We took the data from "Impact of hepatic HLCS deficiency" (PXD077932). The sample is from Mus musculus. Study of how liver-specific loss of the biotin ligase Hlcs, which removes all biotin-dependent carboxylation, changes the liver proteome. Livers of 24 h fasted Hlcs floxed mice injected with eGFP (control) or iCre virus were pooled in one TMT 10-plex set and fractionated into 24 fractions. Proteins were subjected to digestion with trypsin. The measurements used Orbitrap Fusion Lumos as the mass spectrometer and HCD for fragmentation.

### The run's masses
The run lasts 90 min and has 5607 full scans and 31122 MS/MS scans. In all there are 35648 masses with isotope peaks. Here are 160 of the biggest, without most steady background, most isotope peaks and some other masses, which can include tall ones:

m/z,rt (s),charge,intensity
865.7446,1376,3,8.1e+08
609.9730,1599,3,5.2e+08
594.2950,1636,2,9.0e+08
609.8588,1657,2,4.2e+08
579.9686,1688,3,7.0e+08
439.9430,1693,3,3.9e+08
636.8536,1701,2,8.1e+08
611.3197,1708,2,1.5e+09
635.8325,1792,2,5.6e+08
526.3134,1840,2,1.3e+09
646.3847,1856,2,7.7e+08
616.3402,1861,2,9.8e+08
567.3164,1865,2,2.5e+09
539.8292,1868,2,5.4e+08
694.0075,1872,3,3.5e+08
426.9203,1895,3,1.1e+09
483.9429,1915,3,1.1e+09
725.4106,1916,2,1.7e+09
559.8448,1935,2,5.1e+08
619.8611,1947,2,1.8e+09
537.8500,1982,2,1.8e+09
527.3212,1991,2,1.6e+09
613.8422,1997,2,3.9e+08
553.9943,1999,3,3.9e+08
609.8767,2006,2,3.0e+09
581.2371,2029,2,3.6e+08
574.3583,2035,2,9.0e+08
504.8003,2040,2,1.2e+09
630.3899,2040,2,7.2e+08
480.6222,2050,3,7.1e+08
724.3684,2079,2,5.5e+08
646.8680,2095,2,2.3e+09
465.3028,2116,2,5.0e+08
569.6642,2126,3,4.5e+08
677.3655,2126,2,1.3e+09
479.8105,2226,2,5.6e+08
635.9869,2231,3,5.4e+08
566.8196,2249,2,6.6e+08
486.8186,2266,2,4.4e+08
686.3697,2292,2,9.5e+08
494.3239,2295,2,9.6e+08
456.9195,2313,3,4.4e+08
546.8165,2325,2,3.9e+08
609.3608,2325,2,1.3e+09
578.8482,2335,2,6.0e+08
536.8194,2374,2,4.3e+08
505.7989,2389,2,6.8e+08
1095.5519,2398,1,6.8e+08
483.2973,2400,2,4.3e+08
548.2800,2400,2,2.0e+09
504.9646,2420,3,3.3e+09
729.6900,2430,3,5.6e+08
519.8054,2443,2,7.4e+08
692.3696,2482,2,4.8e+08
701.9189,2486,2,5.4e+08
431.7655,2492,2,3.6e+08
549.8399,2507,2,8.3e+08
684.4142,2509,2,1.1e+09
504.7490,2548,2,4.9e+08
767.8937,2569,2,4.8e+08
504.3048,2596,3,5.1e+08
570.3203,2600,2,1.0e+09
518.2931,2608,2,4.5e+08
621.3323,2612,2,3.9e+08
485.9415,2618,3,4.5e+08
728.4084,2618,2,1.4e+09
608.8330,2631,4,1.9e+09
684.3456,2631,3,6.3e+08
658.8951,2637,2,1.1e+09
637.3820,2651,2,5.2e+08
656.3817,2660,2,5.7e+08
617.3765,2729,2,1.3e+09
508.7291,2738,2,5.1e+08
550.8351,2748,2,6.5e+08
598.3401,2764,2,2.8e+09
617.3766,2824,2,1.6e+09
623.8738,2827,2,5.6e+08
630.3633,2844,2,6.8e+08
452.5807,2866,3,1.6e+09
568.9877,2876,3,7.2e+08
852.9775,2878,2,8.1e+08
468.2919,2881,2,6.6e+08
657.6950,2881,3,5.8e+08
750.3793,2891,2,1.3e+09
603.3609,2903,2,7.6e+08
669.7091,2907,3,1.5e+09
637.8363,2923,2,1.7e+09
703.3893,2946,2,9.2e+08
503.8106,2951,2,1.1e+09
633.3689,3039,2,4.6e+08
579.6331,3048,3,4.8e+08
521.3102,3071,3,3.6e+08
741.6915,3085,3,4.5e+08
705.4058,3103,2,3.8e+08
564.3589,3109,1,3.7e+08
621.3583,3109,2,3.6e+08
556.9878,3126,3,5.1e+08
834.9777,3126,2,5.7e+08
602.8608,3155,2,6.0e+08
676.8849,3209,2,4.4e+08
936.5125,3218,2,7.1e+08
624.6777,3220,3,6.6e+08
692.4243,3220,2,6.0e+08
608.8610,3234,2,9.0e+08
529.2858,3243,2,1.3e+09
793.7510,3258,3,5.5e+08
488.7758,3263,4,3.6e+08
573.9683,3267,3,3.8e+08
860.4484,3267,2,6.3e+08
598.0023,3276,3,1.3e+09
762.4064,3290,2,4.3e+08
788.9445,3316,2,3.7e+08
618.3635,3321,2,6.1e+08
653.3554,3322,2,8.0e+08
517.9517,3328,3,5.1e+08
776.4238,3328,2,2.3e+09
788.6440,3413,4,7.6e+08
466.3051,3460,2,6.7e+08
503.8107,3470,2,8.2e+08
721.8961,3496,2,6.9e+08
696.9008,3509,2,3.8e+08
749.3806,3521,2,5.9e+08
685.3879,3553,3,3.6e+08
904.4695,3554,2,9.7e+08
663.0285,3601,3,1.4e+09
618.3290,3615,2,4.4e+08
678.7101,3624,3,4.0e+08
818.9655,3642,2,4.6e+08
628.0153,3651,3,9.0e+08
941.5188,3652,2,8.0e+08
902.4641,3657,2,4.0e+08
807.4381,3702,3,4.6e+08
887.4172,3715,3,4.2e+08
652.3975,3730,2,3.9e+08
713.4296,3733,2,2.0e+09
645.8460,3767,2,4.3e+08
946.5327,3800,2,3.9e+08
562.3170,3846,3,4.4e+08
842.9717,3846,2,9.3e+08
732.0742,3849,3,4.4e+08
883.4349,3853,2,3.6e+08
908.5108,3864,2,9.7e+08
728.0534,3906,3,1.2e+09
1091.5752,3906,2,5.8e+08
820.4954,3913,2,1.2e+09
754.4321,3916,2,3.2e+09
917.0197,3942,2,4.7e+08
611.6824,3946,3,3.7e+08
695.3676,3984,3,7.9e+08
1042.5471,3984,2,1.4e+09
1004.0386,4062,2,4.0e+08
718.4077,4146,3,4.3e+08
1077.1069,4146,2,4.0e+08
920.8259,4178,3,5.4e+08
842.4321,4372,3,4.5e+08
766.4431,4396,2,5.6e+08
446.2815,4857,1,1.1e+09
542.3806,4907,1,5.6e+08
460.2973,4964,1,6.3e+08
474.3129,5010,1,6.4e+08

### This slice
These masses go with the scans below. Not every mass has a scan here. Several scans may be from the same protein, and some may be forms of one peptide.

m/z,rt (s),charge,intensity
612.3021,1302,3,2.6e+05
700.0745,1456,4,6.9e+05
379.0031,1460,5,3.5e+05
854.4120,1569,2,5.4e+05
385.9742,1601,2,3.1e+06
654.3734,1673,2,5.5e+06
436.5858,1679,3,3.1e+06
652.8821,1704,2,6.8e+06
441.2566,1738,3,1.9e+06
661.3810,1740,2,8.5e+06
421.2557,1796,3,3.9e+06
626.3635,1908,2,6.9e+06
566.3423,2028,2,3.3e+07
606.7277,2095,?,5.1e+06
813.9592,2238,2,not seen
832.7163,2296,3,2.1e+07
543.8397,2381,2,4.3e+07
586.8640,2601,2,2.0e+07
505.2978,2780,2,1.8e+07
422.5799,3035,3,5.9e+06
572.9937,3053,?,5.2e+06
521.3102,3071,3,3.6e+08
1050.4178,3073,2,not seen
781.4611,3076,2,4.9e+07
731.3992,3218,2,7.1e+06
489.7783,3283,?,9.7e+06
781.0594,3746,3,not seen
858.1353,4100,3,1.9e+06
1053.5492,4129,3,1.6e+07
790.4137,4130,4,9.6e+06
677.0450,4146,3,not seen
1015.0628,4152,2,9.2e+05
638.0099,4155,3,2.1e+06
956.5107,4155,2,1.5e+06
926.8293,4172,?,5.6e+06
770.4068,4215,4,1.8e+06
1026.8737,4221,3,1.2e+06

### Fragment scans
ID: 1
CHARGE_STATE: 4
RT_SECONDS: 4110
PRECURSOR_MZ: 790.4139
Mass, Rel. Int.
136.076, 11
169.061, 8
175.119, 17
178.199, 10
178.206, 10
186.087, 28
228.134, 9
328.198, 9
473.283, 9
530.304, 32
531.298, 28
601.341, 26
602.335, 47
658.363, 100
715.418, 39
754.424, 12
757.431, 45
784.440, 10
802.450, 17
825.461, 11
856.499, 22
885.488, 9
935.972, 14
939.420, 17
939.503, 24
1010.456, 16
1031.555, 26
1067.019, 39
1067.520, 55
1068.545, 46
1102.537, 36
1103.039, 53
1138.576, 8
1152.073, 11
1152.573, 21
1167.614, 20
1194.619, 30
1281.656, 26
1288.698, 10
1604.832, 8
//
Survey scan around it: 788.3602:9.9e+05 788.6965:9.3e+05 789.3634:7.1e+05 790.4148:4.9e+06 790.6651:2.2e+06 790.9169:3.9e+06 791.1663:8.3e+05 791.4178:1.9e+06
Possible peptides:
  (tmt)-VSDAISTQYPVVDHEFDAVVVGAGGAGLR | almost certain
From: Succinate dehydrogenase [ubiquinone] flavoprotein subunit, mitochondrial (Sdha, Q8K2B3)
Explained peaks: 136.076 = imm(Y), 175.119 = y1, 186.087 = int GAG, 228.134 = int VGA, 328.198 = y3-NH3, 473.283 = y5, 530.304 = y6, 531.298 = b3, 601.341 = y7, 602.335 = b4, 658.363 = y8, 715.418 = b5, 757.431 = y9, 784.440 = b6-H2O, 802.450 = b6, 856.499 = y10, 885.488 = b7-H2O, 935.972 = b15++, 1031.555 = b8, 1067.019 = b17++, 1067.520 = b17++ isotope, 1102.537 = b18++, 1103.039 = b18++ isotope, 1152.073 = b19++, 1152.573 = b19++ isotope, 1194.619 = b9, 1288.698 = y14, 1604.832 = b13

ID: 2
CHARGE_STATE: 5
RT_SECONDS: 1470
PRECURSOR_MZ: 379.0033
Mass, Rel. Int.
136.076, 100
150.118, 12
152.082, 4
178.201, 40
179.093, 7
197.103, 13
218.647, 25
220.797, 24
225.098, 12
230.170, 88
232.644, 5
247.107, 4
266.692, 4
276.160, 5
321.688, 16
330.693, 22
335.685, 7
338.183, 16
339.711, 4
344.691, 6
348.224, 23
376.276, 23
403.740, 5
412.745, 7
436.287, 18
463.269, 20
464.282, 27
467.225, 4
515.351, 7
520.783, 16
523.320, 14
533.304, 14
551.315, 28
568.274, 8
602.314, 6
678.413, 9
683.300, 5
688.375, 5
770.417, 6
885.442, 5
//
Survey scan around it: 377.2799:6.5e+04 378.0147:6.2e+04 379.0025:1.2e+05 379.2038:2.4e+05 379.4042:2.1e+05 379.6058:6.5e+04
Possible peptides:
  (tmt)-PHSHYDTEYRK(tmt) | almost certain
From: Lysophosphatidic acid phosphatase type 6 (Acp6, Q8BP40)
Explained peaks: 136.076 = imm(Y), 197.103 = int HS-CO, 225.098 = int HS, 230.170 = cleaved tag, 232.644 = b2++, 266.692 = y2++, 276.160 = b3++, 335.685 = b4-H2O++, 339.711 = y3-NH3++, 344.691 = b4++, 348.224 = y3++, 376.276 = y1, 403.740 = y4-H2O++, 412.745 = y4++, 436.287 = a2, 463.269 = y5++, 464.282 = b2, 515.351 = y2-NH3, 520.783 = y6++, 523.320 = a3, 533.304 = b3-H2O, 551.315 = b3, 602.314 = y7++, 678.413 = y3-NH3, 688.375 = b4

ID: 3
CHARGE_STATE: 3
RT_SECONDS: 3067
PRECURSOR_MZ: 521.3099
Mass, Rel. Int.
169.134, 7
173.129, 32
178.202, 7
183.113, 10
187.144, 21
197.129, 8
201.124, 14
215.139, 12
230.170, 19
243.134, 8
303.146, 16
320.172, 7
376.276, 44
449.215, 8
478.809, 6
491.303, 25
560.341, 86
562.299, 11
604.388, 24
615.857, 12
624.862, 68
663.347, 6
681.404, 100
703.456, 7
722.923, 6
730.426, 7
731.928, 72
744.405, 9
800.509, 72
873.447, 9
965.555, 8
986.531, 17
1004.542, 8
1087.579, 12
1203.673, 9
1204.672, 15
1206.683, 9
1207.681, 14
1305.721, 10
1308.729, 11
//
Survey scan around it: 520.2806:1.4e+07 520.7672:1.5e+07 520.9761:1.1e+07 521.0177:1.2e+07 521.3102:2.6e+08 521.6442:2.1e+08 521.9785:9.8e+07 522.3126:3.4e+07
Possible peptides:
  VTLEYRPVIDK(tmt) | almost certain
From: Succinate dehydrogenase [ubiquinone] flavoprotein subunit, mitochondrial (Sdha, Q8K2B3)
Explained peaks: 169.134 = int PV-CO, 173.129 = a2, 183.113 = b2-H2O, 187.144 = int TL-CO, 197.129 = int PV, 201.124 = b2, 215.139 = int TL, 230.170 = cleaved tag, 243.134 = int LE, 320.172 = int YR, 376.276 = y1, 449.215 = int EYR, 478.809 = y6++, 491.303 = y2, 560.341 = y7++, 562.299 = int LEYR, 604.388 = y3, 615.857 = y8-H2O++, 624.862 = y8++, 681.404 = y9++, 703.456 = y4, 722.923 = y10-H2O++, 731.928 = y10++, 744.405 = b6-H2O, 800.509 = y5

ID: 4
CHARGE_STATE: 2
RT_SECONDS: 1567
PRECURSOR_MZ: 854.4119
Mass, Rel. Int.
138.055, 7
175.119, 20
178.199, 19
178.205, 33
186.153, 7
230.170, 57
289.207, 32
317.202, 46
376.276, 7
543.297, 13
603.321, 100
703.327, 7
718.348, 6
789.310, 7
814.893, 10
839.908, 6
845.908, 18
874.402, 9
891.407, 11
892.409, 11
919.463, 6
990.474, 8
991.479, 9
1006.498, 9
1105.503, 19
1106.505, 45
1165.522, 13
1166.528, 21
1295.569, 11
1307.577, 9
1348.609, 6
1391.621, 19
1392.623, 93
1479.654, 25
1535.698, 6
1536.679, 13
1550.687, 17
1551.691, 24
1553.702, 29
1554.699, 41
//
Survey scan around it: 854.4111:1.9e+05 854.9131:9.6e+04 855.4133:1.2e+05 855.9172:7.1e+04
Possible peptides:
  (tmt)-SPEC(cam)STVDGGSQVR | almost certain
From: Protein phosphatase 1 regulatory subunit 12C (Ppp1r12c, Q3UMT1)
Explained peaks: 175.119 = y1, 230.170 = cleaved tag, 289.207 = a1, 317.202 = b1, 543.297 = b3, 603.321 = y6, 703.327 = b4, 718.348 = y7, 891.407 = b6, 892.409 = b6 isotope, 990.474 = b7, 991.479 = b7 isotope, 1105.503 = b8, 1165.522 = y11, 1391.621 = y13

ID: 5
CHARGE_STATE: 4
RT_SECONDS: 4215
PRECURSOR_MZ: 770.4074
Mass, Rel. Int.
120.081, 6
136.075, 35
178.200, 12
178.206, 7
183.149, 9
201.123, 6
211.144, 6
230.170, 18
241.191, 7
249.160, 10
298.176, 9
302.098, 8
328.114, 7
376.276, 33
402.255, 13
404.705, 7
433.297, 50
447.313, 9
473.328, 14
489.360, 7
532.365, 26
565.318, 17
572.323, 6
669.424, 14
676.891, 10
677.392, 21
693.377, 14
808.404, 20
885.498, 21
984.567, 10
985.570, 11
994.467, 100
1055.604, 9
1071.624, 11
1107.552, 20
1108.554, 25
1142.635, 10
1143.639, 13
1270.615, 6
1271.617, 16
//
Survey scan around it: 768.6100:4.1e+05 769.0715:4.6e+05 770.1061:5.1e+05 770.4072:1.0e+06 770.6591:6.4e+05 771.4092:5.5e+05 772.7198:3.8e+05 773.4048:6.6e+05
Possible peptides:
  (tmt)-ATYQDADIYILDDPLSAVDTHVGK(tmt) | almost certain
From: ATP-binding cassette sub-family C member 2 (Abcc2, Q8VI47)
Explained peaks: 136.075 = imm(Y), 183.149 = int PL-CO, 201.123 = int LS, 211.144 = int PL, 230.170 = cleaved tag, 298.176 = int PLS, 302.098 = int DAD, 328.114 = int DDP, 376.276 = y1, 402.255 = b2, 433.297 = y2, 532.365 = y3, 565.318 = b3, 669.424 = y4, 676.891 = y11++, 693.377 = b4, 808.404 = b5, 885.498 = y6, 984.567 = y7, 985.570 = y7 isotope, 994.467 = b7, 1055.604 = y8, 1107.552 = b8, 1108.554 = b8 isotope, 1142.635 = y9, 1143.639 = y9 isotope, 1270.615 = b9

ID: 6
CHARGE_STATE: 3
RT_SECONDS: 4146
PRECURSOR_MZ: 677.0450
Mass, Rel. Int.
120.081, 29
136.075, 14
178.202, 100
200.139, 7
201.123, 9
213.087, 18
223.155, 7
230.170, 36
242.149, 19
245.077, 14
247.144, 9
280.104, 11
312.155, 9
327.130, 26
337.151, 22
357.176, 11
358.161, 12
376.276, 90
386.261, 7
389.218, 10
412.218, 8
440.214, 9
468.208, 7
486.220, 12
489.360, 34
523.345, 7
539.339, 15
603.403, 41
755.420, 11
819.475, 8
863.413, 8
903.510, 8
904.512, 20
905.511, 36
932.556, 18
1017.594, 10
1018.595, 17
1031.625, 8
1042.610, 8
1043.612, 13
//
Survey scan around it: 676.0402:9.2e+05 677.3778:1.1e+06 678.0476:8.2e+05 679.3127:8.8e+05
Possible peptides:
  EDIQIQFLPDNINIK(tmt) | almost certain
From: NudC domain-containing protein 1 (Nudcd1, Q6PIP5)
Explained peaks: 120.081 = imm(F), 230.170 = cleaved tag, 245.077 = b2, 327.130 = int PDN, 357.176 = int DIQ, 358.161 = b3, 376.276 = y1, 389.218 = int IQF, 440.214 = int LPDN, 468.208 = b4-H2O, 486.220 = b4, 489.360 = y2, 603.403 = y3, 1042.610 = y7

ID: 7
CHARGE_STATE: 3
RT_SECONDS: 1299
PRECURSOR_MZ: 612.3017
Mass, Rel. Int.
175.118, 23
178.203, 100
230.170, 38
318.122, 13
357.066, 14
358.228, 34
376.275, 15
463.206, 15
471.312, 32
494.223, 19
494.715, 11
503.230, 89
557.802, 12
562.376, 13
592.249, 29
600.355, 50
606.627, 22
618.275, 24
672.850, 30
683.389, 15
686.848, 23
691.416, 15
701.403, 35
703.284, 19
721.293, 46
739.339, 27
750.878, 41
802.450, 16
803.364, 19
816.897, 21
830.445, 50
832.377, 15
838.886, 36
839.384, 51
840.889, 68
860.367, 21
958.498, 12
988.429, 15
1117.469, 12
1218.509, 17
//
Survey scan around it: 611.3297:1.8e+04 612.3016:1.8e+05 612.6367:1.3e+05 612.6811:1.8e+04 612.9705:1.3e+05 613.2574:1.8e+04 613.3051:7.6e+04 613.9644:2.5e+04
Possible peptides:
  (tmt)-QLETEQREEQC(cam)R | almost certain
From: Phosducin-like protein (Pdcl, Q9DBX2)
Explained peaks: 175.118 = y1, 230.170 = cleaved tag, 318.122 = y2-NH3, 358.228 = b1, 463.206 = y3, 471.312 = b2, 494.223 = y7-H2O++, 494.715 = y7-NH3++, 503.230 = y7++, 557.802 = b7++, 592.249 = y4, 600.355 = b3, 606.627 = precursor-NH3+++, 618.275 = y9++, 683.389 = b4-H2O, 686.848 = b9++, 701.403 = b4, 703.284 = y5-H2O, 721.293 = y5, 739.339 = y11++, 750.878 = b10++, 802.450 = a5, 830.445 = b5, 860.367 = y6-NH3, 958.498 = b6, 988.429 = y7-NH3, 1117.469 = y8-NH3, 1218.509 = y9-NH3

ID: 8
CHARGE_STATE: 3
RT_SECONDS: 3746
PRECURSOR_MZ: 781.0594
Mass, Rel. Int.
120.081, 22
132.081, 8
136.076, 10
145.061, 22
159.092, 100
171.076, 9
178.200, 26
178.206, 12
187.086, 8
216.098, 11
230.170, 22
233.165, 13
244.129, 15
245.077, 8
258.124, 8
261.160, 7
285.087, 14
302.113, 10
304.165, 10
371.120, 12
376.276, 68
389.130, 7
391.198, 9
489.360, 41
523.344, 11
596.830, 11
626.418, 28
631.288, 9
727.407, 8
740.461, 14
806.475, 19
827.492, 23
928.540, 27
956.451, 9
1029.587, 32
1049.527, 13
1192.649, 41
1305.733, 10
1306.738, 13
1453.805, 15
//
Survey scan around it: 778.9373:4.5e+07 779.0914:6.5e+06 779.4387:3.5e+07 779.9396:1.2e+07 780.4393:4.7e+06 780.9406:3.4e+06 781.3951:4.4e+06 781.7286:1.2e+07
Possible peptides:
  SGAWDESGVFIYTTSNHIK(tmt) | almost certain
From: Coatomer subunit alpha (Copa, Q8CIE6)
Explained peaks: 120.081 = imm(F), 136.076 = imm(Y), 145.061 = b2, 159.092 = imm(W), 216.098 = b3, 230.170 = cleaved tag, 233.165 = int FI-CO, 244.129 = int SGV, 245.077 = int DE, 258.124 = int AW, 261.160 = int FI, 302.113 = int WD, 304.165 = int GVF, 376.276 = y1, 389.130 = int DESG, 391.198 = int SGVF, 489.360 = y2, 596.830 = y8++, 626.418 = y3, 740.461 = y4, 827.492 = y5, 928.540 = y6, 1029.587 = y7, 1192.649 = y8, 1305.733 = y9, 1306.738 = y9 isotope

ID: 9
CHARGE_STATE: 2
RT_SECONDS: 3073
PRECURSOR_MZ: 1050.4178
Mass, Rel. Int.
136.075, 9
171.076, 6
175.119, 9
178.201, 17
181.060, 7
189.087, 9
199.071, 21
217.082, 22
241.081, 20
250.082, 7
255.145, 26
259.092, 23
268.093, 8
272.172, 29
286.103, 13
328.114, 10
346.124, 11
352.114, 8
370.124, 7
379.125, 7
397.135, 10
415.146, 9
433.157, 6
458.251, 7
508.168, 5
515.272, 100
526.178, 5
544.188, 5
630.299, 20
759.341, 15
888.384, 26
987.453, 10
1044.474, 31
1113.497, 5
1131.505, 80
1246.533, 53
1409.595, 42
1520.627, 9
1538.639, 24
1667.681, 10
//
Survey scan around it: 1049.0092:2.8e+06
Possible peptides:
  ESSEEEYDSGVEEDGWPR | almost certain
From: ATP-dependent clpX-like chaperone, mitochondrial (Clpx, Q9JHS4)
Explained peaks: 136.075 = imm(Y), 175.119 = y1, 189.087 = a2, 199.071 = b2-H2O, 217.082 = b2, 241.081 = int EE-H2O, 255.145 = y2-NH3, 259.092 = int EE, 272.172 = y2, 286.103 = b3-H2O, 328.114 = int SEE-H2O, 346.124 = int SEE, 415.146 = b4-H2O, 433.157 = b4, 458.251 = y3, 515.272 = y4, 544.188 = b5-H2O, 630.299 = y5, 759.341 = y6, 888.384 = y7, 987.453 = y8, 1044.474 = y9, 1113.497 = y10-H2O, 1131.505 = y10, 1246.533 = y11, 1409.595 = y12, 1520.627 = y13-H2O, 1538.639 = y13, 1667.681 = y14

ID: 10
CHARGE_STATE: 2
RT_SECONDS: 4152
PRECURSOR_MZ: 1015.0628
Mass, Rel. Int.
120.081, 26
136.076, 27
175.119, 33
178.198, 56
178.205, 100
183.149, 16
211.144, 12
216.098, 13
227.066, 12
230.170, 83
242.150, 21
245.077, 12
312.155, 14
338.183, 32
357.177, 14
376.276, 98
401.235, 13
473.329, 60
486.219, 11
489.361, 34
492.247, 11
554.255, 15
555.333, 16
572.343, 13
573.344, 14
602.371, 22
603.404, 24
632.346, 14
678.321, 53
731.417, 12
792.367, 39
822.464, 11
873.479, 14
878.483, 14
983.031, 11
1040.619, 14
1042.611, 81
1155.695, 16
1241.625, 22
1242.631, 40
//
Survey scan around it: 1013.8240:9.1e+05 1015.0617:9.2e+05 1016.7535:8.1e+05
The same neutral mass as scan 6, at another charge and at about the same time. The peaks in common include scan 6's b2, b4, y1, y2, y3 and y7.
Possible peptides:
  EDIQIQFLPDNINIK(tmt) | almost certain
From: NudC domain-containing protein 1 (Nudcd1, Q6PIP5)
Explained peaks: 120.081 = imm(F), 227.066 = b2-H2O, 230.170 = cleaved tag, 245.077 = b2, 357.177 = int DIQ, 376.276 = y1, 486.219 = b4, 489.361 = y2, 554.255 = int PDNIN, 603.404 = y3, 1042.611 = y7, 1155.695 = y8

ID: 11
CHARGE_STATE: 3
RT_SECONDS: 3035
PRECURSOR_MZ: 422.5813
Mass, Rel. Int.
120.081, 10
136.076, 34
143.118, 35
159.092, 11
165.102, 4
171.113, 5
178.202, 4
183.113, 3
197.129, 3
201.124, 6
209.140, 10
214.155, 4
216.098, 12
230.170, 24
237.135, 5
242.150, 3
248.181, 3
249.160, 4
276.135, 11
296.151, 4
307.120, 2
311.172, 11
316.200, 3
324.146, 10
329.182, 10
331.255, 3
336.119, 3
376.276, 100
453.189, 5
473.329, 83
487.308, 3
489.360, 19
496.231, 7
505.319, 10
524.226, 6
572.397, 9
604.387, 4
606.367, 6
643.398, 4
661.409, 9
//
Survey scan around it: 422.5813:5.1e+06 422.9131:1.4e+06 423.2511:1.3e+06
Possible peptides:
  ISQLYGDLK(tmt) | almost certain
From: Succinate dehydrogenase [ubiquinone] flavoprotein subunit, mitochondrial (Sdha, Q8K2B3)
Explained peaks: 136.076 = imm(Y), 183.113 = b2-H2O, 201.124 = b2, 230.170 = cleaved tag, 311.172 = b3-H2O, 329.182 = b3, 336.119 = int YGD, 376.276 = y1, 489.360 = y2, 604.387 = y3, 643.398 = y4-H2O, 661.409 = y4

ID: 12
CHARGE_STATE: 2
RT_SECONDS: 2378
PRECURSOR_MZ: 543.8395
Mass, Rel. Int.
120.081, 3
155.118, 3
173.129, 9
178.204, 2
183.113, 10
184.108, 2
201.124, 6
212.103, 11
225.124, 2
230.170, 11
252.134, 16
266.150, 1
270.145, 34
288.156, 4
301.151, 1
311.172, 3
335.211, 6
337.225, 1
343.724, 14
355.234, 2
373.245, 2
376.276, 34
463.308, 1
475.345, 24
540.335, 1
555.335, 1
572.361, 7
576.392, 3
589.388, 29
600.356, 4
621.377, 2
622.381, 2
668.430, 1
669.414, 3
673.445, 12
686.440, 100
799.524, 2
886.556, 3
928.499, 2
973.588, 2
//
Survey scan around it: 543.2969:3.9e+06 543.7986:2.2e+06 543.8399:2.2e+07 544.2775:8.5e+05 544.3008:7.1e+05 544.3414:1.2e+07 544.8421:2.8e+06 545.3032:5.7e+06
Possible peptides:
  ISSLPNVK(tmt) | almost certain
From: Glutathione S-transferase A2 (Gsta2, P10648) (or a close relative)
Explained peaks: 173.129 = a2, 183.113 = b2-H2O, 184.108 = int PN-CO, 201.124 = b2, 212.103 = int PN, 230.170 = cleaved tag, 270.145 = b3-H2O, 288.156 = b3, 311.172 = int PNV, 335.211 = y4-NH3++, 343.724 = y4++, 376.276 = y1, 475.345 = y2, 572.361 = y3-NH3, 589.388 = y3, 668.430 = y4-H2O, 669.414 = y4-NH3, 686.440 = y4, 799.524 = y5, 886.556 = y6, 973.588 = y7

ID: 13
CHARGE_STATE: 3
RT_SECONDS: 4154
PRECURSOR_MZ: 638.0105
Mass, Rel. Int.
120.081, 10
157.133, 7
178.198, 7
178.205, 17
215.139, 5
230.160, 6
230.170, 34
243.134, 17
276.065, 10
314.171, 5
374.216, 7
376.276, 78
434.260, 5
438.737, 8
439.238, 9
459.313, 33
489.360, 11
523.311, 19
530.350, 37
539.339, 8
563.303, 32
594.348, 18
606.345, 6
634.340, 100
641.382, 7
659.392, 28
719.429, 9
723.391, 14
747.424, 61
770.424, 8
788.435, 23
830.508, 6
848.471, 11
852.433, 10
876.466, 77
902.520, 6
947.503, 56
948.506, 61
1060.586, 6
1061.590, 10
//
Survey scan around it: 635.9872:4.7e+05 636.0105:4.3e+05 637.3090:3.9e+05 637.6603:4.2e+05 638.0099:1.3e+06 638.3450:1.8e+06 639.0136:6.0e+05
Possible peptides:
  (tmt)-GFEALEALEEAM(ox)K(tmt) | almost certain
From: Protein mono-ADP-ribosyltransferase PARP3 (Parp3, Q3ULW8)
Explained peaks: 120.081 = imm(F), 215.139 = int LE-CO, 230.170 = cleaved tag, 243.134 = int LE, 314.171 = int EAL, 376.276 = y1, 434.260 = b2, 459.313 = y2-CH4SO, 523.311 = y2, 530.350 = y3-CH4SO, 563.303 = b3, 594.348 = y3, 606.345 = a4, 634.340 = b4, 659.392 = y4-CH4SO, 719.429 = a5, 723.391 = y4, 747.424 = b5, 788.435 = y5-CH4SO, 848.471 = a6, 852.433 = y5, 876.466 = b6, 947.503 = b7, 948.506 = b7 isotope, 1060.586 = b8

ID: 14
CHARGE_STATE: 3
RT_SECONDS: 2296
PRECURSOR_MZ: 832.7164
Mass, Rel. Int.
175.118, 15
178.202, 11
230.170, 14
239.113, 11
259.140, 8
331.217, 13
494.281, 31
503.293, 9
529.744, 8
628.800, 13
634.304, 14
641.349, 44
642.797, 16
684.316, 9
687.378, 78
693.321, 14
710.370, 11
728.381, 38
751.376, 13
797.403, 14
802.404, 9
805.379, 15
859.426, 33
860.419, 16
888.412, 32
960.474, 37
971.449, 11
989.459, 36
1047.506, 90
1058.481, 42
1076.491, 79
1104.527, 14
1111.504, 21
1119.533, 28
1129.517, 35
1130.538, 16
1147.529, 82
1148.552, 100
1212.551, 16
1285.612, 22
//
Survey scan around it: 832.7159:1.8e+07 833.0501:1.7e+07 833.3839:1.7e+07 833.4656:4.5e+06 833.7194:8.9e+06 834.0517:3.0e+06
Possible peptides:
  (tmt)-TYFSC(cam)TSAHTSTGDGTAM(ox)VTR | almost certain
From: Succinate dehydrogenase [ubiquinone] flavoprotein subunit, mitochondrial (Sdha, Q8K2B3)
Explained peaks: 175.118 = y1, 230.170 = cleaved tag, 239.113 = int HT, 259.140 = y2-NH3, 331.217 = b1, 494.281 = b2, 641.349 = b3, 642.797 = b9++, 684.316 = b10-H2O++, 687.378 = y7-CH4SO, 693.321 = b10++, 710.370 = b4-H2O, 728.381 = b4, 751.376 = y7, 802.404 = y8-CH4SO, 859.426 = y9-CH4SO, 860.419 = a5, 888.412 = b5, 960.474 = y10-CH4SO, 971.449 = b6-H2O, 989.459 = b6, 1047.506 = y11-CH4SO, 1058.481 = b7-H2O, 1076.491 = b7, 1111.504 = y11, 1119.533 = a8, 1129.517 = b8-H2O, 1147.529 = b8, 1148.552 = y12-CH4SO, 1212.551 = y12, 1285.612 = y13-CH4SO

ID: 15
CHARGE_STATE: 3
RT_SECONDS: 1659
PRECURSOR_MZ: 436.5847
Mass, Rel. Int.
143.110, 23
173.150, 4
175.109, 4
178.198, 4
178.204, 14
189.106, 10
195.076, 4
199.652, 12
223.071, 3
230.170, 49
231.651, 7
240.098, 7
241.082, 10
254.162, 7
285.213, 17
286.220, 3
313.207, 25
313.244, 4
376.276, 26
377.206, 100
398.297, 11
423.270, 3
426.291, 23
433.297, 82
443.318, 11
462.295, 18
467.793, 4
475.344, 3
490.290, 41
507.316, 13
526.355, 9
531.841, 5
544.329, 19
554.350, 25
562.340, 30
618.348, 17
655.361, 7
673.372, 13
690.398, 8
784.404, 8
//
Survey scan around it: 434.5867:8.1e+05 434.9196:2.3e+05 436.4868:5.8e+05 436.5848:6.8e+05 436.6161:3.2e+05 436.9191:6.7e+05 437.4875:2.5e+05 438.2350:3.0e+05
Possible peptides:
  (tmt)-M(ox)LQQEGK(tmt) | almost certain
From: Pyrroline-5-carboxylate reductase 3 (Pycr3, Q9DCC4)
Explained peaks: 230.170 = cleaved tag, 376.276 = y1, 377.206 = b1, 426.291 = b2-CH4SO, 433.297 = y2, 462.295 = a2, 490.290 = b2, 544.329 = y3-H2O, 554.350 = b3-CH4SO, 562.340 = y3, 618.348 = b3, 673.372 = y4-NH3, 690.398 = y4

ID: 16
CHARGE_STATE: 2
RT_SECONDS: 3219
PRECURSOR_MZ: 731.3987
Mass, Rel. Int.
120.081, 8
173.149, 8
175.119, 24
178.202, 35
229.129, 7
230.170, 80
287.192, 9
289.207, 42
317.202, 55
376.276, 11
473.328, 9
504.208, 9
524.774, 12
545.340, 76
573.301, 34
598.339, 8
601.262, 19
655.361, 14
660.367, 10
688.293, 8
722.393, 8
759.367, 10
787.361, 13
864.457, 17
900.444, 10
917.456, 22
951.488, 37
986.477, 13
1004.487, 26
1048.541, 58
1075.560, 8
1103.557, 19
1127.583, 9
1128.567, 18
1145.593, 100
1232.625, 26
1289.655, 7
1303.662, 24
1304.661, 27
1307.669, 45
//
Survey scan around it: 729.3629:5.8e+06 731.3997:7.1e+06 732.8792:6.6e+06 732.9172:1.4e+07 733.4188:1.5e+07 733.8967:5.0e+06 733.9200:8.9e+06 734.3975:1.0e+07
Possible peptides:
  (tmt)-SPPSGFDSVIAR | almost certain
From: Protein mono-ADP-ribosyltransferase PARP3 (Parp3, Q3ULW8)
Explained peaks: 120.081 = imm(F), 175.119 = y1, 229.129 = y2-NH3, 230.170 = cleaved tag, 289.207 = a1, 317.202 = b1, 504.208 = int PSGFD, 524.774 = y10++, 545.340 = y5, 573.301 = y11++, 598.339 = b4, 601.262 = int PPSGFD, 655.361 = b5, 660.367 = y6, 722.393 = precursor-H2O++, 864.457 = y8, 917.456 = b7, 951.488 = y9, 986.477 = b8-H2O, 1004.487 = b8, 1048.541 = y10, 1075.560 = a9, 1103.557 = b9, 1127.583 = y11-H2O, 1128.567 = y11-NH3, 1145.593 = y11

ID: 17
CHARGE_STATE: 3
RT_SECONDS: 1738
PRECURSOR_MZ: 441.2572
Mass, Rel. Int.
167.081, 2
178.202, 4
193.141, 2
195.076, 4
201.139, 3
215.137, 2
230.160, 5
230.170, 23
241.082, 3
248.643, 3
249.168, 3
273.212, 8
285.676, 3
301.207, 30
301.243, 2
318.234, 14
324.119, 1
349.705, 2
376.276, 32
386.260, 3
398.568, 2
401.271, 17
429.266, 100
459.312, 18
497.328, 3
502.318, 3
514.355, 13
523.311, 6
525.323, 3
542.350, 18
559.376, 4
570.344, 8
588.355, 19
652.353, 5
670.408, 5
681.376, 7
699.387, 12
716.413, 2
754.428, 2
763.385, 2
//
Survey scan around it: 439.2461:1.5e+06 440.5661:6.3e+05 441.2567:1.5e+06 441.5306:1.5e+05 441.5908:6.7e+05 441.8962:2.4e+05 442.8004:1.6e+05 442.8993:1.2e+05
Possible peptides:
  (tmt)-AQIQEM(ox)K(tmt) | highly likely
  (tmt)-AQLQEM(ox)K(tmt) | less likely
Leucine and isoleucine cannot be told apart here.
From: Coiled-coil domain-containing protein 25 (Ccdc25, Q78PG9)
Explained peaks, taking the likeliest candidate: 230.170 = cleaved tag, 273.212 = a1, 301.207 = b1, 376.276 = y1, 401.271 = a2, 429.266 = b2, 459.312 = y2-CH4SO, 514.355 = a3, 523.311 = y2, 525.323 = b3-NH3, 542.350 = b3, 588.355 = y3-CH4SO, 652.353 = y3, 670.408 = b4, 716.413 = y4-CH4SO, 763.385 = y4-NH3

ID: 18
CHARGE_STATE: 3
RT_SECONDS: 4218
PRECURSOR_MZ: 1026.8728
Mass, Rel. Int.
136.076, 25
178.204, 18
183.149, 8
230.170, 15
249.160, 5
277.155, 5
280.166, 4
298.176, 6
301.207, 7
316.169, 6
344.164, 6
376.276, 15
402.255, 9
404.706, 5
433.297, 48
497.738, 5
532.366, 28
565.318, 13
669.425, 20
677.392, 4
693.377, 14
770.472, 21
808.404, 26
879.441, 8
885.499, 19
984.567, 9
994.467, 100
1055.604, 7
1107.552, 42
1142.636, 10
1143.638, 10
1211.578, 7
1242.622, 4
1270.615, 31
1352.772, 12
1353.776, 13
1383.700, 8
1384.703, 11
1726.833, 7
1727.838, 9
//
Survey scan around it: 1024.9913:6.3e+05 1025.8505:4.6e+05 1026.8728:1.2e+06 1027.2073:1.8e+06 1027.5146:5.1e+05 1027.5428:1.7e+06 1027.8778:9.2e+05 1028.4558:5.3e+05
The same neutral mass as scan 5, at another charge and at about the same time. Shared peaks include scan 5's y1, y2, y3, y4, y6, y7, y8 and y9.
Possible peptides:
  (tmt)-ATYQDADIYILDDPLSAVDTHVGK(tmt) | almost certain
From: ATP-binding cassette sub-family C member 2 (Abcc2, Q8VI47)
Explained peaks: 136.076 = imm(Y), 230.170 = cleaved tag, 249.160 = int IY-CO, 277.155 = int IY, 280.166 = int PLS-H2O, 298.176 = int PLS, 301.207 = b1, 376.276 = y1, 402.255 = b2, 433.297 = y2, 532.366 = y3, 565.318 = b3, 669.425 = y4, 693.377 = b4, 770.472 = y5, 808.404 = b5, 879.441 = b6, 885.499 = y6, 984.567 = y7, 994.467 = b7, 1055.604 = y8, 1107.552 = b8, 1142.636 = y9, 1143.638 = y9 isotope, 1242.622 = a9, 1270.615 = b9, 1352.772 = y11, 1353.776 = y11 isotope, 1383.700 = b10, 1384.703 = b10 isotope, 1726.833 = b13, 1727.838 = b13 isotope

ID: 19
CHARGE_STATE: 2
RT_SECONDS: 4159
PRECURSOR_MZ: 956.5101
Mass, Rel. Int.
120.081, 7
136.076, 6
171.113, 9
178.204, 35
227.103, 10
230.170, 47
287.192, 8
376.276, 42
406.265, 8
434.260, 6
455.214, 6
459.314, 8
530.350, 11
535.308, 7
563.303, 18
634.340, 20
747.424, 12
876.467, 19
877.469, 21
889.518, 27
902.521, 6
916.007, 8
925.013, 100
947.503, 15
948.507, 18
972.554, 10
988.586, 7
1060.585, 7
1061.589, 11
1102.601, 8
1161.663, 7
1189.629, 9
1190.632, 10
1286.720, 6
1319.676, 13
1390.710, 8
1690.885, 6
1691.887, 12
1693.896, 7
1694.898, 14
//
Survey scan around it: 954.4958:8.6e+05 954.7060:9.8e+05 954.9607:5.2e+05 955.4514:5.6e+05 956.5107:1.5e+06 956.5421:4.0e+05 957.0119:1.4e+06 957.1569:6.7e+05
The same neutral mass as scan 13, at another charge and at about the same time. Recurring here: scan 13's b2, b3, b4, b5, b6, b7, b8 and y1.
Possible peptides:
  (tmt)-GFEALEALEEAM(ox)K(tmt) | almost certain
From: Protein mono-ADP-ribosyltransferase PARP3 (Parp3, Q3ULW8)
Explained peaks: 120.081 = imm(F), 230.170 = cleaved tag, 287.192 = b1, 376.276 = y1, 406.265 = a2, 434.260 = b2, 459.314 = y2-CH4SO, 530.350 = y3-CH4SO, 535.308 = a3, 563.303 = b3, 634.340 = b4, 747.424 = b5, 876.467 = b6, 877.469 = b6 isotope, 947.503 = b7, 972.554 = y7-CH4SO, 1060.585 = b8, 1189.629 = b9, 1190.632 = b9 isotope

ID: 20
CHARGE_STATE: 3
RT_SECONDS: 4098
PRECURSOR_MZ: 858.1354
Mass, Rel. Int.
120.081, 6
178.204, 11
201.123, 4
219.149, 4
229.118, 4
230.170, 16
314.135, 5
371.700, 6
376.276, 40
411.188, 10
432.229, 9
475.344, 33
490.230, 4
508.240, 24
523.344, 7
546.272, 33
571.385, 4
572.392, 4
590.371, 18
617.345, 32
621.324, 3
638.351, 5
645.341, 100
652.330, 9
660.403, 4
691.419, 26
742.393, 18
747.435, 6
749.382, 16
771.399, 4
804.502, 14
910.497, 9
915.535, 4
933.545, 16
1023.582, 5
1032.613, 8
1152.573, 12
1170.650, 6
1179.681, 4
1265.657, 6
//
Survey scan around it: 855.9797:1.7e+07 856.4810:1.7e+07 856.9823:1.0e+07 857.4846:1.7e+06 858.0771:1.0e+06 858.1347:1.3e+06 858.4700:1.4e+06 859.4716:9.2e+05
Possible peptides:
  (tmt)-SDNVPPPTDLQFVELTDVK(tmt) | almost certain
From: Fibronectin (Fn1, P11276)
Explained peaks: 120.081 = imm(F), 201.123 = int DL-CO, 229.118 = int DL, 230.170 = cleaved tag, 314.135 = int PTD, 376.276 = y1, 411.188 = int PPTD, 432.229 = b2, 475.344 = y2, 508.240 = int PPPTD, 546.272 = b3, 590.371 = y3, 617.345 = a4, 621.324 = int PPPTDL, 645.341 = b4, 652.330 = int PPTDLQ, 691.419 = y4, 742.393 = b5, 804.502 = y5, 915.535 = y6-H2O, 933.545 = y6, 1032.613 = y7, 1152.573 = b9, 1179.681 = y8, 1265.657 = b10

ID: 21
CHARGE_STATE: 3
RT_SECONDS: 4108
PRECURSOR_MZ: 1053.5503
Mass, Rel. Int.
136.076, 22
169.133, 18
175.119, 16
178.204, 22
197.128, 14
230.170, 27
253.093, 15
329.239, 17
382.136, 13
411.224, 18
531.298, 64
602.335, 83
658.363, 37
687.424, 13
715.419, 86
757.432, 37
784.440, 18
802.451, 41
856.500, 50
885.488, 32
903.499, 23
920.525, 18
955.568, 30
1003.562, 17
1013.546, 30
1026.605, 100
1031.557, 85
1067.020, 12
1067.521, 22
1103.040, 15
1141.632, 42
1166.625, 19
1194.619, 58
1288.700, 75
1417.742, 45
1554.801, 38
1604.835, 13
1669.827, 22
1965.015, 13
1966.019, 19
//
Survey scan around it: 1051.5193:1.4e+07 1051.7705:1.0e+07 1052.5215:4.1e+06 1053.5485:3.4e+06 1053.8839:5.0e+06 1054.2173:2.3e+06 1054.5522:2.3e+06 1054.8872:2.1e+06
The same neutral mass as scan 1, in a different charge state and at about the same time. The peaks in common include scan 1's b9, b13, b17++, y1, y8, y9, y10 and y14.
Possible peptides:
  (tmt)-VSDAISTQYPVVDHEFDAVVVGAGGAGLR | almost certain
From: Succinate dehydrogenase [ubiquinone] flavoprotein subunit, mitochondrial (Sdha, Q8K2B3)
Explained peaks: 136.076 = imm(Y), 169.133 = int PV-CO, 175.119 = y1, 197.128 = int PV, 230.170 = cleaved tag, 253.093 = int DH, 329.239 = b1, 382.136 = int DHE, 411.224 = int PVVD, 531.298 = b3, 602.335 = b4, 658.363 = y8, 687.424 = a5, 715.419 = b5, 757.432 = y9, 784.440 = b6-H2O, 802.451 = b6, 856.500 = y10, 885.488 = b7-H2O, 903.499 = b7, 955.568 = y11, 1003.562 = a8, 1013.546 = b8-H2O, 1026.605 = y12, 1031.557 = b8, 1067.020 = b17++, 1067.521 = b17++ isotope, 1141.632 = y13, 1166.625 = a9, 1194.619 = b9, 1288.700 = y14, 1417.742 = y15, 1554.801 = y16, 1604.835 = b13, 1669.827 = y17, 1965.015 = y20, 1966.019 = y20 isotope

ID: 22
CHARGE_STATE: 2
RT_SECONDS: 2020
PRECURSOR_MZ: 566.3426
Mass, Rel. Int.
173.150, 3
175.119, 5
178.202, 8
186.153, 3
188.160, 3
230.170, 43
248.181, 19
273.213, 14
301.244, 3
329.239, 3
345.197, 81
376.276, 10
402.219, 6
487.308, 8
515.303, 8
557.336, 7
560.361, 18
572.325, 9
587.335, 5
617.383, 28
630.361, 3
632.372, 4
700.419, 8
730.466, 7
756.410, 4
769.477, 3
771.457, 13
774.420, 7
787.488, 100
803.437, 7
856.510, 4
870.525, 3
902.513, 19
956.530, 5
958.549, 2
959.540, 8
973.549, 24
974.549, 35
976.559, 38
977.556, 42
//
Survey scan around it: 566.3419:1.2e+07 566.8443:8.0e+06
Possible peptides:
  (tmt)-N(deam)GLGPSK(tmt) | almost certain
From: Fibronectin (Fn1, P11276)
Explained peaks: 230.170 = cleaved tag, 345.197 = b1, 376.276 = y1, 402.219 = b2, 487.308 = a3, 515.303 = b3, 557.336 = precursor-H2O++, 560.361 = y3, 572.325 = b4, 617.383 = y4, 730.466 = y5, 756.410 = b6, 769.477 = y6-H2O, 787.488 = y6

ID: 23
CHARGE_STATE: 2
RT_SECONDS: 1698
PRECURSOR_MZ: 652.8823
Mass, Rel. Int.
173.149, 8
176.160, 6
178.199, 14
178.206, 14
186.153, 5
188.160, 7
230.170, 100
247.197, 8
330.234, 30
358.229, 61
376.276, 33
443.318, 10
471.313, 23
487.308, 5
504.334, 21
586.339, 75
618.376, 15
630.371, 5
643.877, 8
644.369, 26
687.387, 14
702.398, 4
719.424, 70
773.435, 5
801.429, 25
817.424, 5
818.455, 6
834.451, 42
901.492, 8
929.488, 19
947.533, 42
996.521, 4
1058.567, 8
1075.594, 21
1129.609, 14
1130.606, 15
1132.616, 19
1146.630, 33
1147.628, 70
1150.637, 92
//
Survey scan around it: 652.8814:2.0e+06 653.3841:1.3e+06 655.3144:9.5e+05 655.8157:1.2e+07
Possible peptides:
  (tmt)-QIDTNQK(tmt) | almost certain
From: ATP-binding cassette sub-family C member 2 (Abcc2, Q8VI47)
Explained peaks: 230.170 = cleaved tag, 330.234 = a1, 358.229 = b1, 376.276 = y1, 443.318 = a2, 471.313 = b2, 487.308 = y2-NH3, 504.334 = y2, 586.339 = b3, 618.376 = y3, 643.877 = precursor-H2O++, 644.369 = precursor-NH3++, 687.387 = b4, 702.398 = y4-NH3, 719.424 = y4, 773.435 = a5, 801.429 = b5, 817.424 = y5-NH3, 834.451 = y5, 901.492 = a6, 929.488 = b6, 947.533 = y6

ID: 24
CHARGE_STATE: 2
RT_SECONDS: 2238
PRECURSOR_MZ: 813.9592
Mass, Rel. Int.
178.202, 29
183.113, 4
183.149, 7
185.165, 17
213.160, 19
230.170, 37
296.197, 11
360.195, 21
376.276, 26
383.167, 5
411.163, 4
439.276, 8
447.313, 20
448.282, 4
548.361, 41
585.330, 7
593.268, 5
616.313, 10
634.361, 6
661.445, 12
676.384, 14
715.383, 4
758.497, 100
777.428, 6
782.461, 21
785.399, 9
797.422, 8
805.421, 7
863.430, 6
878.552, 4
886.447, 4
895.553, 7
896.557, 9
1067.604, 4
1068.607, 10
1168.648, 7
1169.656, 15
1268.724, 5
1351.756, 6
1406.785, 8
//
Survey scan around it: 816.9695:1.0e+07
Possible peptides:
  VIM(ox)VTGDHPITAK(tmt) | almost certain
From: Sodium/potassium-transporting ATPase subunit alpha-1 (Atp1a1, Q8VDN2) (or a close relative)
Explained peaks: 185.165 = a2, 213.160 = b2, 230.170 = cleaved tag, 296.197 = b3-CH4SO, 360.195 = b3, 376.276 = y1, 411.163 = int TGDH, 439.276 = y6-H2O++, 447.313 = y2, 448.282 = y6++, 548.361 = y3, 634.361 = y10++, 661.445 = y4, 758.497 = y5, 805.421 = b8-CH4SO, 895.553 = y6, 1067.604 = y8, 1168.648 = y9

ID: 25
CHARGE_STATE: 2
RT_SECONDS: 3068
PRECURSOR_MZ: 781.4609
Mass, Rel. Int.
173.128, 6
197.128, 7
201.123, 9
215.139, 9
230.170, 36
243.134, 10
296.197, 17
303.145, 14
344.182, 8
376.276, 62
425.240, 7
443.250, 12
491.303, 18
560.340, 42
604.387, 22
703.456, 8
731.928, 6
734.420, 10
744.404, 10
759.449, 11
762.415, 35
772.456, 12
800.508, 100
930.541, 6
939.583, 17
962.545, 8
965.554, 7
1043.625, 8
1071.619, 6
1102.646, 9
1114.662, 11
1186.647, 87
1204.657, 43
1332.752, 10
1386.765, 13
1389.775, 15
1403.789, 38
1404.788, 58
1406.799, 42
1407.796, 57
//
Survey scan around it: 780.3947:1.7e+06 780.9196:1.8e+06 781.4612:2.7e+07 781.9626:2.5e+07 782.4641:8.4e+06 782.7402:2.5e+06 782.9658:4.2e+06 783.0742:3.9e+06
Same neutral mass as scan 3, at another charge and at about the same time. The peaks in common include scan 3's b2, y1, y2, y3, y4, y5, y7++ and y10++.
Possible peptides:
  VTLEYRPVIDK(tmt) | almost certain
From: Succinate dehydrogenase [ubiquinone] flavoprotein subunit, mitochondrial (Sdha, Q8K2B3)
Explained peaks: 173.128 = a2, 197.128 = int PV, 201.123 = b2, 215.139 = int TL, 230.170 = cleaved tag, 243.134 = int LE, 296.197 = b3-H2O, 344.182 = int TLE, 376.276 = y1, 425.240 = b4-H2O, 443.250 = b4, 491.303 = y2, 560.340 = y7++, 604.387 = y3, 703.456 = y4, 731.928 = y10++, 734.420 = a6, 744.404 = b6-H2O, 762.415 = b6, 772.456 = precursor-H2O++, 800.508 = y5, 939.583 = y6-NH3, 1043.625 = a9, 1071.619 = b9, 1102.646 = y7-NH3, 1186.647 = b10

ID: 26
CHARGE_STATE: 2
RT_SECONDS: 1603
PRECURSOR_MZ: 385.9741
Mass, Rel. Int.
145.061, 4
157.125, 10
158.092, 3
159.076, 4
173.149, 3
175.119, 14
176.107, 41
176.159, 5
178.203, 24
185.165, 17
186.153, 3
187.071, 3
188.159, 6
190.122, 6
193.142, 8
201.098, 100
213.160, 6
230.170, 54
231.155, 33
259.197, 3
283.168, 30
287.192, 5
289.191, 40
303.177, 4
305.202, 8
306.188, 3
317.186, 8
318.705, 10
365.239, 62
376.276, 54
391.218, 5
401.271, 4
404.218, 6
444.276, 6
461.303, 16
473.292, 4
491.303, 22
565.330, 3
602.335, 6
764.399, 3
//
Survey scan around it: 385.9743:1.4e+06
Possible peptides: unidentified

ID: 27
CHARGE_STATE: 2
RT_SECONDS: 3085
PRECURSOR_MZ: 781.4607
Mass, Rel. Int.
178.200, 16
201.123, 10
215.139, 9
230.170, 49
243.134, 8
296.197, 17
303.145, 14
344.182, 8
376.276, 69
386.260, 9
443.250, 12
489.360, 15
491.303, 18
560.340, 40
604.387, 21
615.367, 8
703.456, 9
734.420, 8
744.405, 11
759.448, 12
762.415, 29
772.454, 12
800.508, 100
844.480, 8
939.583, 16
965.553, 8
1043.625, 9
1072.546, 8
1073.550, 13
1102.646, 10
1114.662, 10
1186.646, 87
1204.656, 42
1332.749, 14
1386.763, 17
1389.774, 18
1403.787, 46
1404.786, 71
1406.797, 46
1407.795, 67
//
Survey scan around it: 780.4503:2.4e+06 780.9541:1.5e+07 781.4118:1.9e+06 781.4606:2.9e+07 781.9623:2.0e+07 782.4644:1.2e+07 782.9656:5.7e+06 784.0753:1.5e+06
The same precursor as scan 25 and at about the same time. Recurring here: that scan's b6, b10, y1, y2, y3, y4, y5 and y7++.
Possible peptides:
  VTLEYRPVIDK(tmt) | almost certain
From: Succinate dehydrogenase [ubiquinone] flavoprotein subunit, mitochondrial (Sdha, Q8K2B3)
Explained peaks: 201.123 = b2, 215.139 = int TL, 230.170 = cleaved tag, 243.134 = int LE, 296.197 = b3-H2O, 344.182 = int TLE, 376.276 = y1, 443.250 = b4, 491.303 = y2, 560.340 = y7++, 604.387 = y3, 703.456 = y4, 734.420 = a6, 744.405 = b6-H2O, 762.415 = b6, 772.454 = precursor-H2O++, 800.508 = y5, 939.583 = y6-NH3, 1102.646 = y7-NH3, 1186.646 = b10

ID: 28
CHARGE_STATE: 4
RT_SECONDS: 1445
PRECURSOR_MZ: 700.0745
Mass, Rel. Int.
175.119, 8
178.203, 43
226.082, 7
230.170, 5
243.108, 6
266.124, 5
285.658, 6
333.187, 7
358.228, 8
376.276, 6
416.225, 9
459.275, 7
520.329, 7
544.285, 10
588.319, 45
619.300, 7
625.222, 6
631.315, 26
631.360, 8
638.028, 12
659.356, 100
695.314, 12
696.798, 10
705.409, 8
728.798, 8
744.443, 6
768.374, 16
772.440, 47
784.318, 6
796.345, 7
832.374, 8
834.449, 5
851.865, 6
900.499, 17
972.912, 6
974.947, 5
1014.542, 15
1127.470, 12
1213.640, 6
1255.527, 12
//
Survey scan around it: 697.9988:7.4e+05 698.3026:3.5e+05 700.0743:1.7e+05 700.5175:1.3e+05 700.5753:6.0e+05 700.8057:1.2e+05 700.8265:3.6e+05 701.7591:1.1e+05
Possible peptides:
  (tmt)-QTEALQNQAQHQEDDHSQM(ox)GTR | almost certain
From: Isoform 2 of Pyridoxal-dependent decarboxylase domain-containing protein 1 (Pdxdc1, Q99K01-2)
Explained peaks: 175.119 = y1, 230.170 = cleaved tag, 243.108 = int QN, 266.124 = int QH, 333.187 = y3, 358.228 = b1, 416.225 = y4-CH4SO, 459.275 = b2, 544.285 = y5-CH4SO, 588.319 = b3, 631.315 = y6-CH4SO, 631.360 = a4, 659.356 = b4, 695.314 = y6, 696.798 = y12-CH4SO++, 728.798 = y12++, 744.443 = a5, 768.374 = y7-CH4SO, 772.440 = b5, 784.318 = y13-NH3++, 832.374 = y7, 900.499 = b6, 974.947 = b15-NH3++, 1014.542 = b7, 1127.470 = y10-CH4SO, 1213.640 = b9, 1255.527 = y11-CH4SO

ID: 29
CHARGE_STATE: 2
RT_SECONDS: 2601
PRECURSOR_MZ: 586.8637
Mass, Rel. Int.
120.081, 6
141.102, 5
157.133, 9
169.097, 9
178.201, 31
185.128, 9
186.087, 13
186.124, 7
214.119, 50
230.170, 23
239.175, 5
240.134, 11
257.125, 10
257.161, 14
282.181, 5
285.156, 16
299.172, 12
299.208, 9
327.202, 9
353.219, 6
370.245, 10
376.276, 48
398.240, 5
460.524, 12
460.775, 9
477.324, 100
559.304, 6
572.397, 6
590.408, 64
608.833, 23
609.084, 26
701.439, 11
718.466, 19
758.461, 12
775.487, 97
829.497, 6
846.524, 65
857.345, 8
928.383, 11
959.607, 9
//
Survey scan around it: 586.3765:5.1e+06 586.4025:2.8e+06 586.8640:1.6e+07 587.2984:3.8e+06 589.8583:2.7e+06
Possible peptides:
  GGVLAGQLTK(tmt) | almost certain
From: Lysophosphatidic acid phosphatase type 6 (Acp6, Q8BP40)
Explained peaks: 157.133 = int LA-CO, 185.128 = int LA, 186.087 = int GQ, 186.124 = a3, 214.119 = b3, 230.170 = cleaved tag, 257.125 = int AGQ, 299.172 = int GQL, 299.208 = a4, 327.202 = b4, 370.245 = a5, 376.276 = y1, 398.240 = b5, 477.324 = y2, 572.397 = y3-H2O, 590.408 = y3, 701.439 = y4-NH3, 718.466 = y4, 758.461 = y5-NH3, 775.487 = y5, 829.497 = y6-NH3, 846.524 = y6, 959.607 = y7

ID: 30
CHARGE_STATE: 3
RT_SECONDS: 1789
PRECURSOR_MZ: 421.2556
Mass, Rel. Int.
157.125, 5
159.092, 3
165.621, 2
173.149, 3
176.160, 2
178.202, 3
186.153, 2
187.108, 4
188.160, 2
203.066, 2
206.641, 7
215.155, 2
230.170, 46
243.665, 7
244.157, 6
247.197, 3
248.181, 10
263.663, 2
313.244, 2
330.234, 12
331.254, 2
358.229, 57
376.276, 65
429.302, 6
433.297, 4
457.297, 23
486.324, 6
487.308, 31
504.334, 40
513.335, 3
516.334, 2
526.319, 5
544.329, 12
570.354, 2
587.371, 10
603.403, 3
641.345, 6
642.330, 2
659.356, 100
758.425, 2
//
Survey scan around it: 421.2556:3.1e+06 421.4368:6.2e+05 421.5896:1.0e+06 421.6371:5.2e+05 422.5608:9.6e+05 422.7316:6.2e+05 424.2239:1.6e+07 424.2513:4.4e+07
Possible peptides:
  (tmt)-QVSDVQK(tmt) | almost certain
From: Transcription intermediary factor 1-beta (Trim28, Q62318)
Explained peaks: 187.108 = int VS, 203.066 = int SD, 230.170 = cleaved tag, 244.157 = y2-NH3++, 330.234 = a1, 358.229 = b1, 376.276 = y1, 429.302 = a2, 457.297 = b2, 486.324 = y2-H2O, 487.308 = y2-NH3, 504.334 = y2, 516.334 = a3, 526.319 = b3-H2O, 544.329 = b3, 603.403 = y3, 641.345 = b4-H2O, 642.330 = b4-NH3, 659.356 = b4, 758.425 = b5

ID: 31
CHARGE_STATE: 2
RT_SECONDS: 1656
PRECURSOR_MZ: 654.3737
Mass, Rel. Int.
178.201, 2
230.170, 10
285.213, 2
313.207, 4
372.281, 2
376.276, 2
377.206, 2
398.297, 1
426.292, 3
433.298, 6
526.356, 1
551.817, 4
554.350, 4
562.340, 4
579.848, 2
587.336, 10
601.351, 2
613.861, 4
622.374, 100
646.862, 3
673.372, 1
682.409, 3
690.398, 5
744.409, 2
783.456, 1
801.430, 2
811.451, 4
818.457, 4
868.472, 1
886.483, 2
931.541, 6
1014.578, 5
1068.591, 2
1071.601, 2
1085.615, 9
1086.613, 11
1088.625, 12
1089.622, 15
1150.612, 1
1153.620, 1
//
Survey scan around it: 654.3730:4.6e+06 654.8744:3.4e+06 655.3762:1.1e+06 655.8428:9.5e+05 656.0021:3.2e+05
Same neutral mass as scan 15, in a different charge state and at about the same time. The peaks in common include scan 15's b1, y1, y2, y3 and y4.
Possible peptides:
  (tmt)-M(ox)LQQEGK(tmt) | highly likely
From: Pyrroline-5-carboxylate reductase 3 (Pycr3, Q9DCC4)
Explained peaks: 230.170 = cleaved tag, 376.276 = y1, 377.206 = b1, 426.292 = b2-CH4SO, 433.298 = y2, 554.350 = b3-CH4SO, 562.340 = y3, 622.374 = precursor-CH4SO++, 673.372 = y4-NH3, 682.409 = b4-CH4SO, 690.398 = y4, 801.430 = y5-NH3, 811.451 = b5-CH4SO, 818.457 = y5, 868.472 = b6-CH4SO, 931.541 = y6

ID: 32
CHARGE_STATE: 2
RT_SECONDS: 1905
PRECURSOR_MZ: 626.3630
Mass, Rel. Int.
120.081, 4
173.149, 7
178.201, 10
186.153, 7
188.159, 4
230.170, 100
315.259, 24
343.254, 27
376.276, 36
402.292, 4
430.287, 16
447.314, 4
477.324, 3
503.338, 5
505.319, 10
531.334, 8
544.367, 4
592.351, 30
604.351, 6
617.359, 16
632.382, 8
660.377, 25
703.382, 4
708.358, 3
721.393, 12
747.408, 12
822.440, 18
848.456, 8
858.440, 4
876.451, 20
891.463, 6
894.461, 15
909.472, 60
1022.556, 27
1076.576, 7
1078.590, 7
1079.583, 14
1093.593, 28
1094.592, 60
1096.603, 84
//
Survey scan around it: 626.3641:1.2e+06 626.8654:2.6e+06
Possible peptides:
  (tmt)-LSTESEK(tmt) | almost certain
From: NADH dehydrogenase [ubiquinone] flavoprotein 3, mitochondrial (Ndufv3, Q8BK30)
Explained peaks: 230.170 = cleaved tag, 315.259 = a1, 343.254 = b1, 376.276 = y1, 402.292 = a2, 430.287 = b2, 503.338 = a3, 505.319 = y2, 531.334 = b3, 592.351 = y3, 617.359 = precursor-H2O++, 632.382 = a4, 660.377 = b4, 703.382 = y4-H2O, 721.393 = y4, 747.408 = b5, 822.440 = y5, 848.456 = a6, 858.440 = b6-H2O, 876.451 = b6, 891.463 = y6-H2O, 909.472 = y6

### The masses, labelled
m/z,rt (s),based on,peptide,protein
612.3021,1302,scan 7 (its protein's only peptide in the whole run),(tmt)-QLETEQREEQC(cam)R,Pdcl (rests on one peptide)
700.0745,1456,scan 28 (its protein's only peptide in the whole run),(tmt)-QTEALQNQAQHQEDDHSQM(ox)GTR,Pdxdc1 (rests on one peptide)
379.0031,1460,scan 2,(tmt)-PHSHYDTEYRK(tmt),Acp6
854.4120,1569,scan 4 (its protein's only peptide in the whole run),(tmt)-SPEC(cam)STVDGGSQVR,Ppp1r12c (rests on one peptide)
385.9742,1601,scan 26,unassigned,-
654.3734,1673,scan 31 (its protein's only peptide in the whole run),(tmt)-M(ox)LQQEGK(tmt),Pycr3 (rests on one peptide)
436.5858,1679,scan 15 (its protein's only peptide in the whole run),(tmt)-M(ox)LQQEGK(tmt),Pycr3 (rests on one peptide)
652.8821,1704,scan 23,(tmt)-QIDTNQK(tmt),Abcc2
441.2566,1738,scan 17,(tmt)-AQIQEM(ox)K(tmt),Ccdc25
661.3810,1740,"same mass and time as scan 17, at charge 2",(tmt)-AQIQEM(ox)K(tmt),Ccdc25
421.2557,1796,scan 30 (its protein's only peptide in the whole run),(tmt)-QVSDVQK(tmt),Trim28 (rests on one peptide)
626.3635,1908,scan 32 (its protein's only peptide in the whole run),(tmt)-LSTESEK(tmt),Ndufv3 (rests on one peptide)
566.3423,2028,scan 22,(tmt)-N(deam)GLGPSK(tmt),Fn1
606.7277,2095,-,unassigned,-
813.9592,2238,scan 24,VIM(ox)VTGDHPITAK(tmt),Atp1a1 (or a close relative)
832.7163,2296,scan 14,(tmt)-TYFSC(cam)TSAHTSTGDGTAM(ox)VTR,Sdha
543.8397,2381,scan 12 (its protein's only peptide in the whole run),ISSLPNVK(tmt),Gsta2 (or a close relative) (rests on one peptide)
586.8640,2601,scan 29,GGVLAGQLTK(tmt),Acp6
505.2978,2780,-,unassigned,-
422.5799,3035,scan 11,ISQLYGDLK(tmt),Sdha
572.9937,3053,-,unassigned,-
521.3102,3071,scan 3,VTLEYRPVIDK(tmt),Sdha
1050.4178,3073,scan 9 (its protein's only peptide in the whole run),ESSEEEYDSGVEEDGWPR,Clpx (rests on one peptide)
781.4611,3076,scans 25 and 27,VTLEYRPVIDK(tmt),Sdha
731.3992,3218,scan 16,(tmt)-SPPSGFDSVIAR,Parp3
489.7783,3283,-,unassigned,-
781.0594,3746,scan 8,SGAWDESGVFIYTTSNHIK(tmt),Copa
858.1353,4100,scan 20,(tmt)-SDNVPPPTDLQFVELTDVK(tmt),Fn1
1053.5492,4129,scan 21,(tmt)-VSDAISTQYPVVDHEFDAVVVGAGGAGLR,Sdha
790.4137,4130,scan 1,(tmt)-VSDAISTQYPVVDHEFDAVVVGAGGAGLR,Sdha
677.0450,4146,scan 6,EDIQIQFLPDNINIK(tmt),Nudcd1
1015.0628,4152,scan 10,EDIQIQFLPDNINIK(tmt),Nudcd1
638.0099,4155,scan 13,(tmt)-GFEALEALEEAM(ox)K(tmt),Parp3
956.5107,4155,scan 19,(tmt)-GFEALEALEEAM(ox)K(tmt),Parp3
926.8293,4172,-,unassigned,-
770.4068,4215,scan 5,(tmt)-ATYQDADIYILDDPLSAVDTHVGK(tmt),Abcc2
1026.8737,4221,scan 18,(tmt)-ATYQDADIYILDDPLSAVDTHVGK(tmt),Abcc2

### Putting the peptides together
- Scans 1, 3, 11, 14, 21, 25 and 27: 4 peptides of Succinate dehydrogenase [ubiquinone] flavoprotein subunit, mitochondrial (Sdha, Q8K2B3). These scans cover residues 47-75, 262-282, 539-547 and 637-647 of its 664 residues.
- Scans 2 and 29: 2 peptides of Lysophosphatidic acid phosphatase type 6 (Acp6, Q8BP40). These scans cover residues 95-105 and 110-119 of its 418 residues.
- Scans 5, 18 and 23: 2 peptides of ATP-binding cassette sub-family C member 2 (Abcc2, Q8VI47). These scans cover residues 772-795 and 1187-1193 of its 1543 residues.
- Scans 13, 16 and 19: 2 peptides of Protein mono-ADP-ribosyltransferase PARP3 (Parp3, Q3ULW8). These scans cover residues 228-240 and 461-472 of its 533 residues.
- Scans 20 and 22: 2 peptides of Fibronectin (Fn1, P11276). These scans cover residues 903-921 and 1670-1676 of its 2477 residues.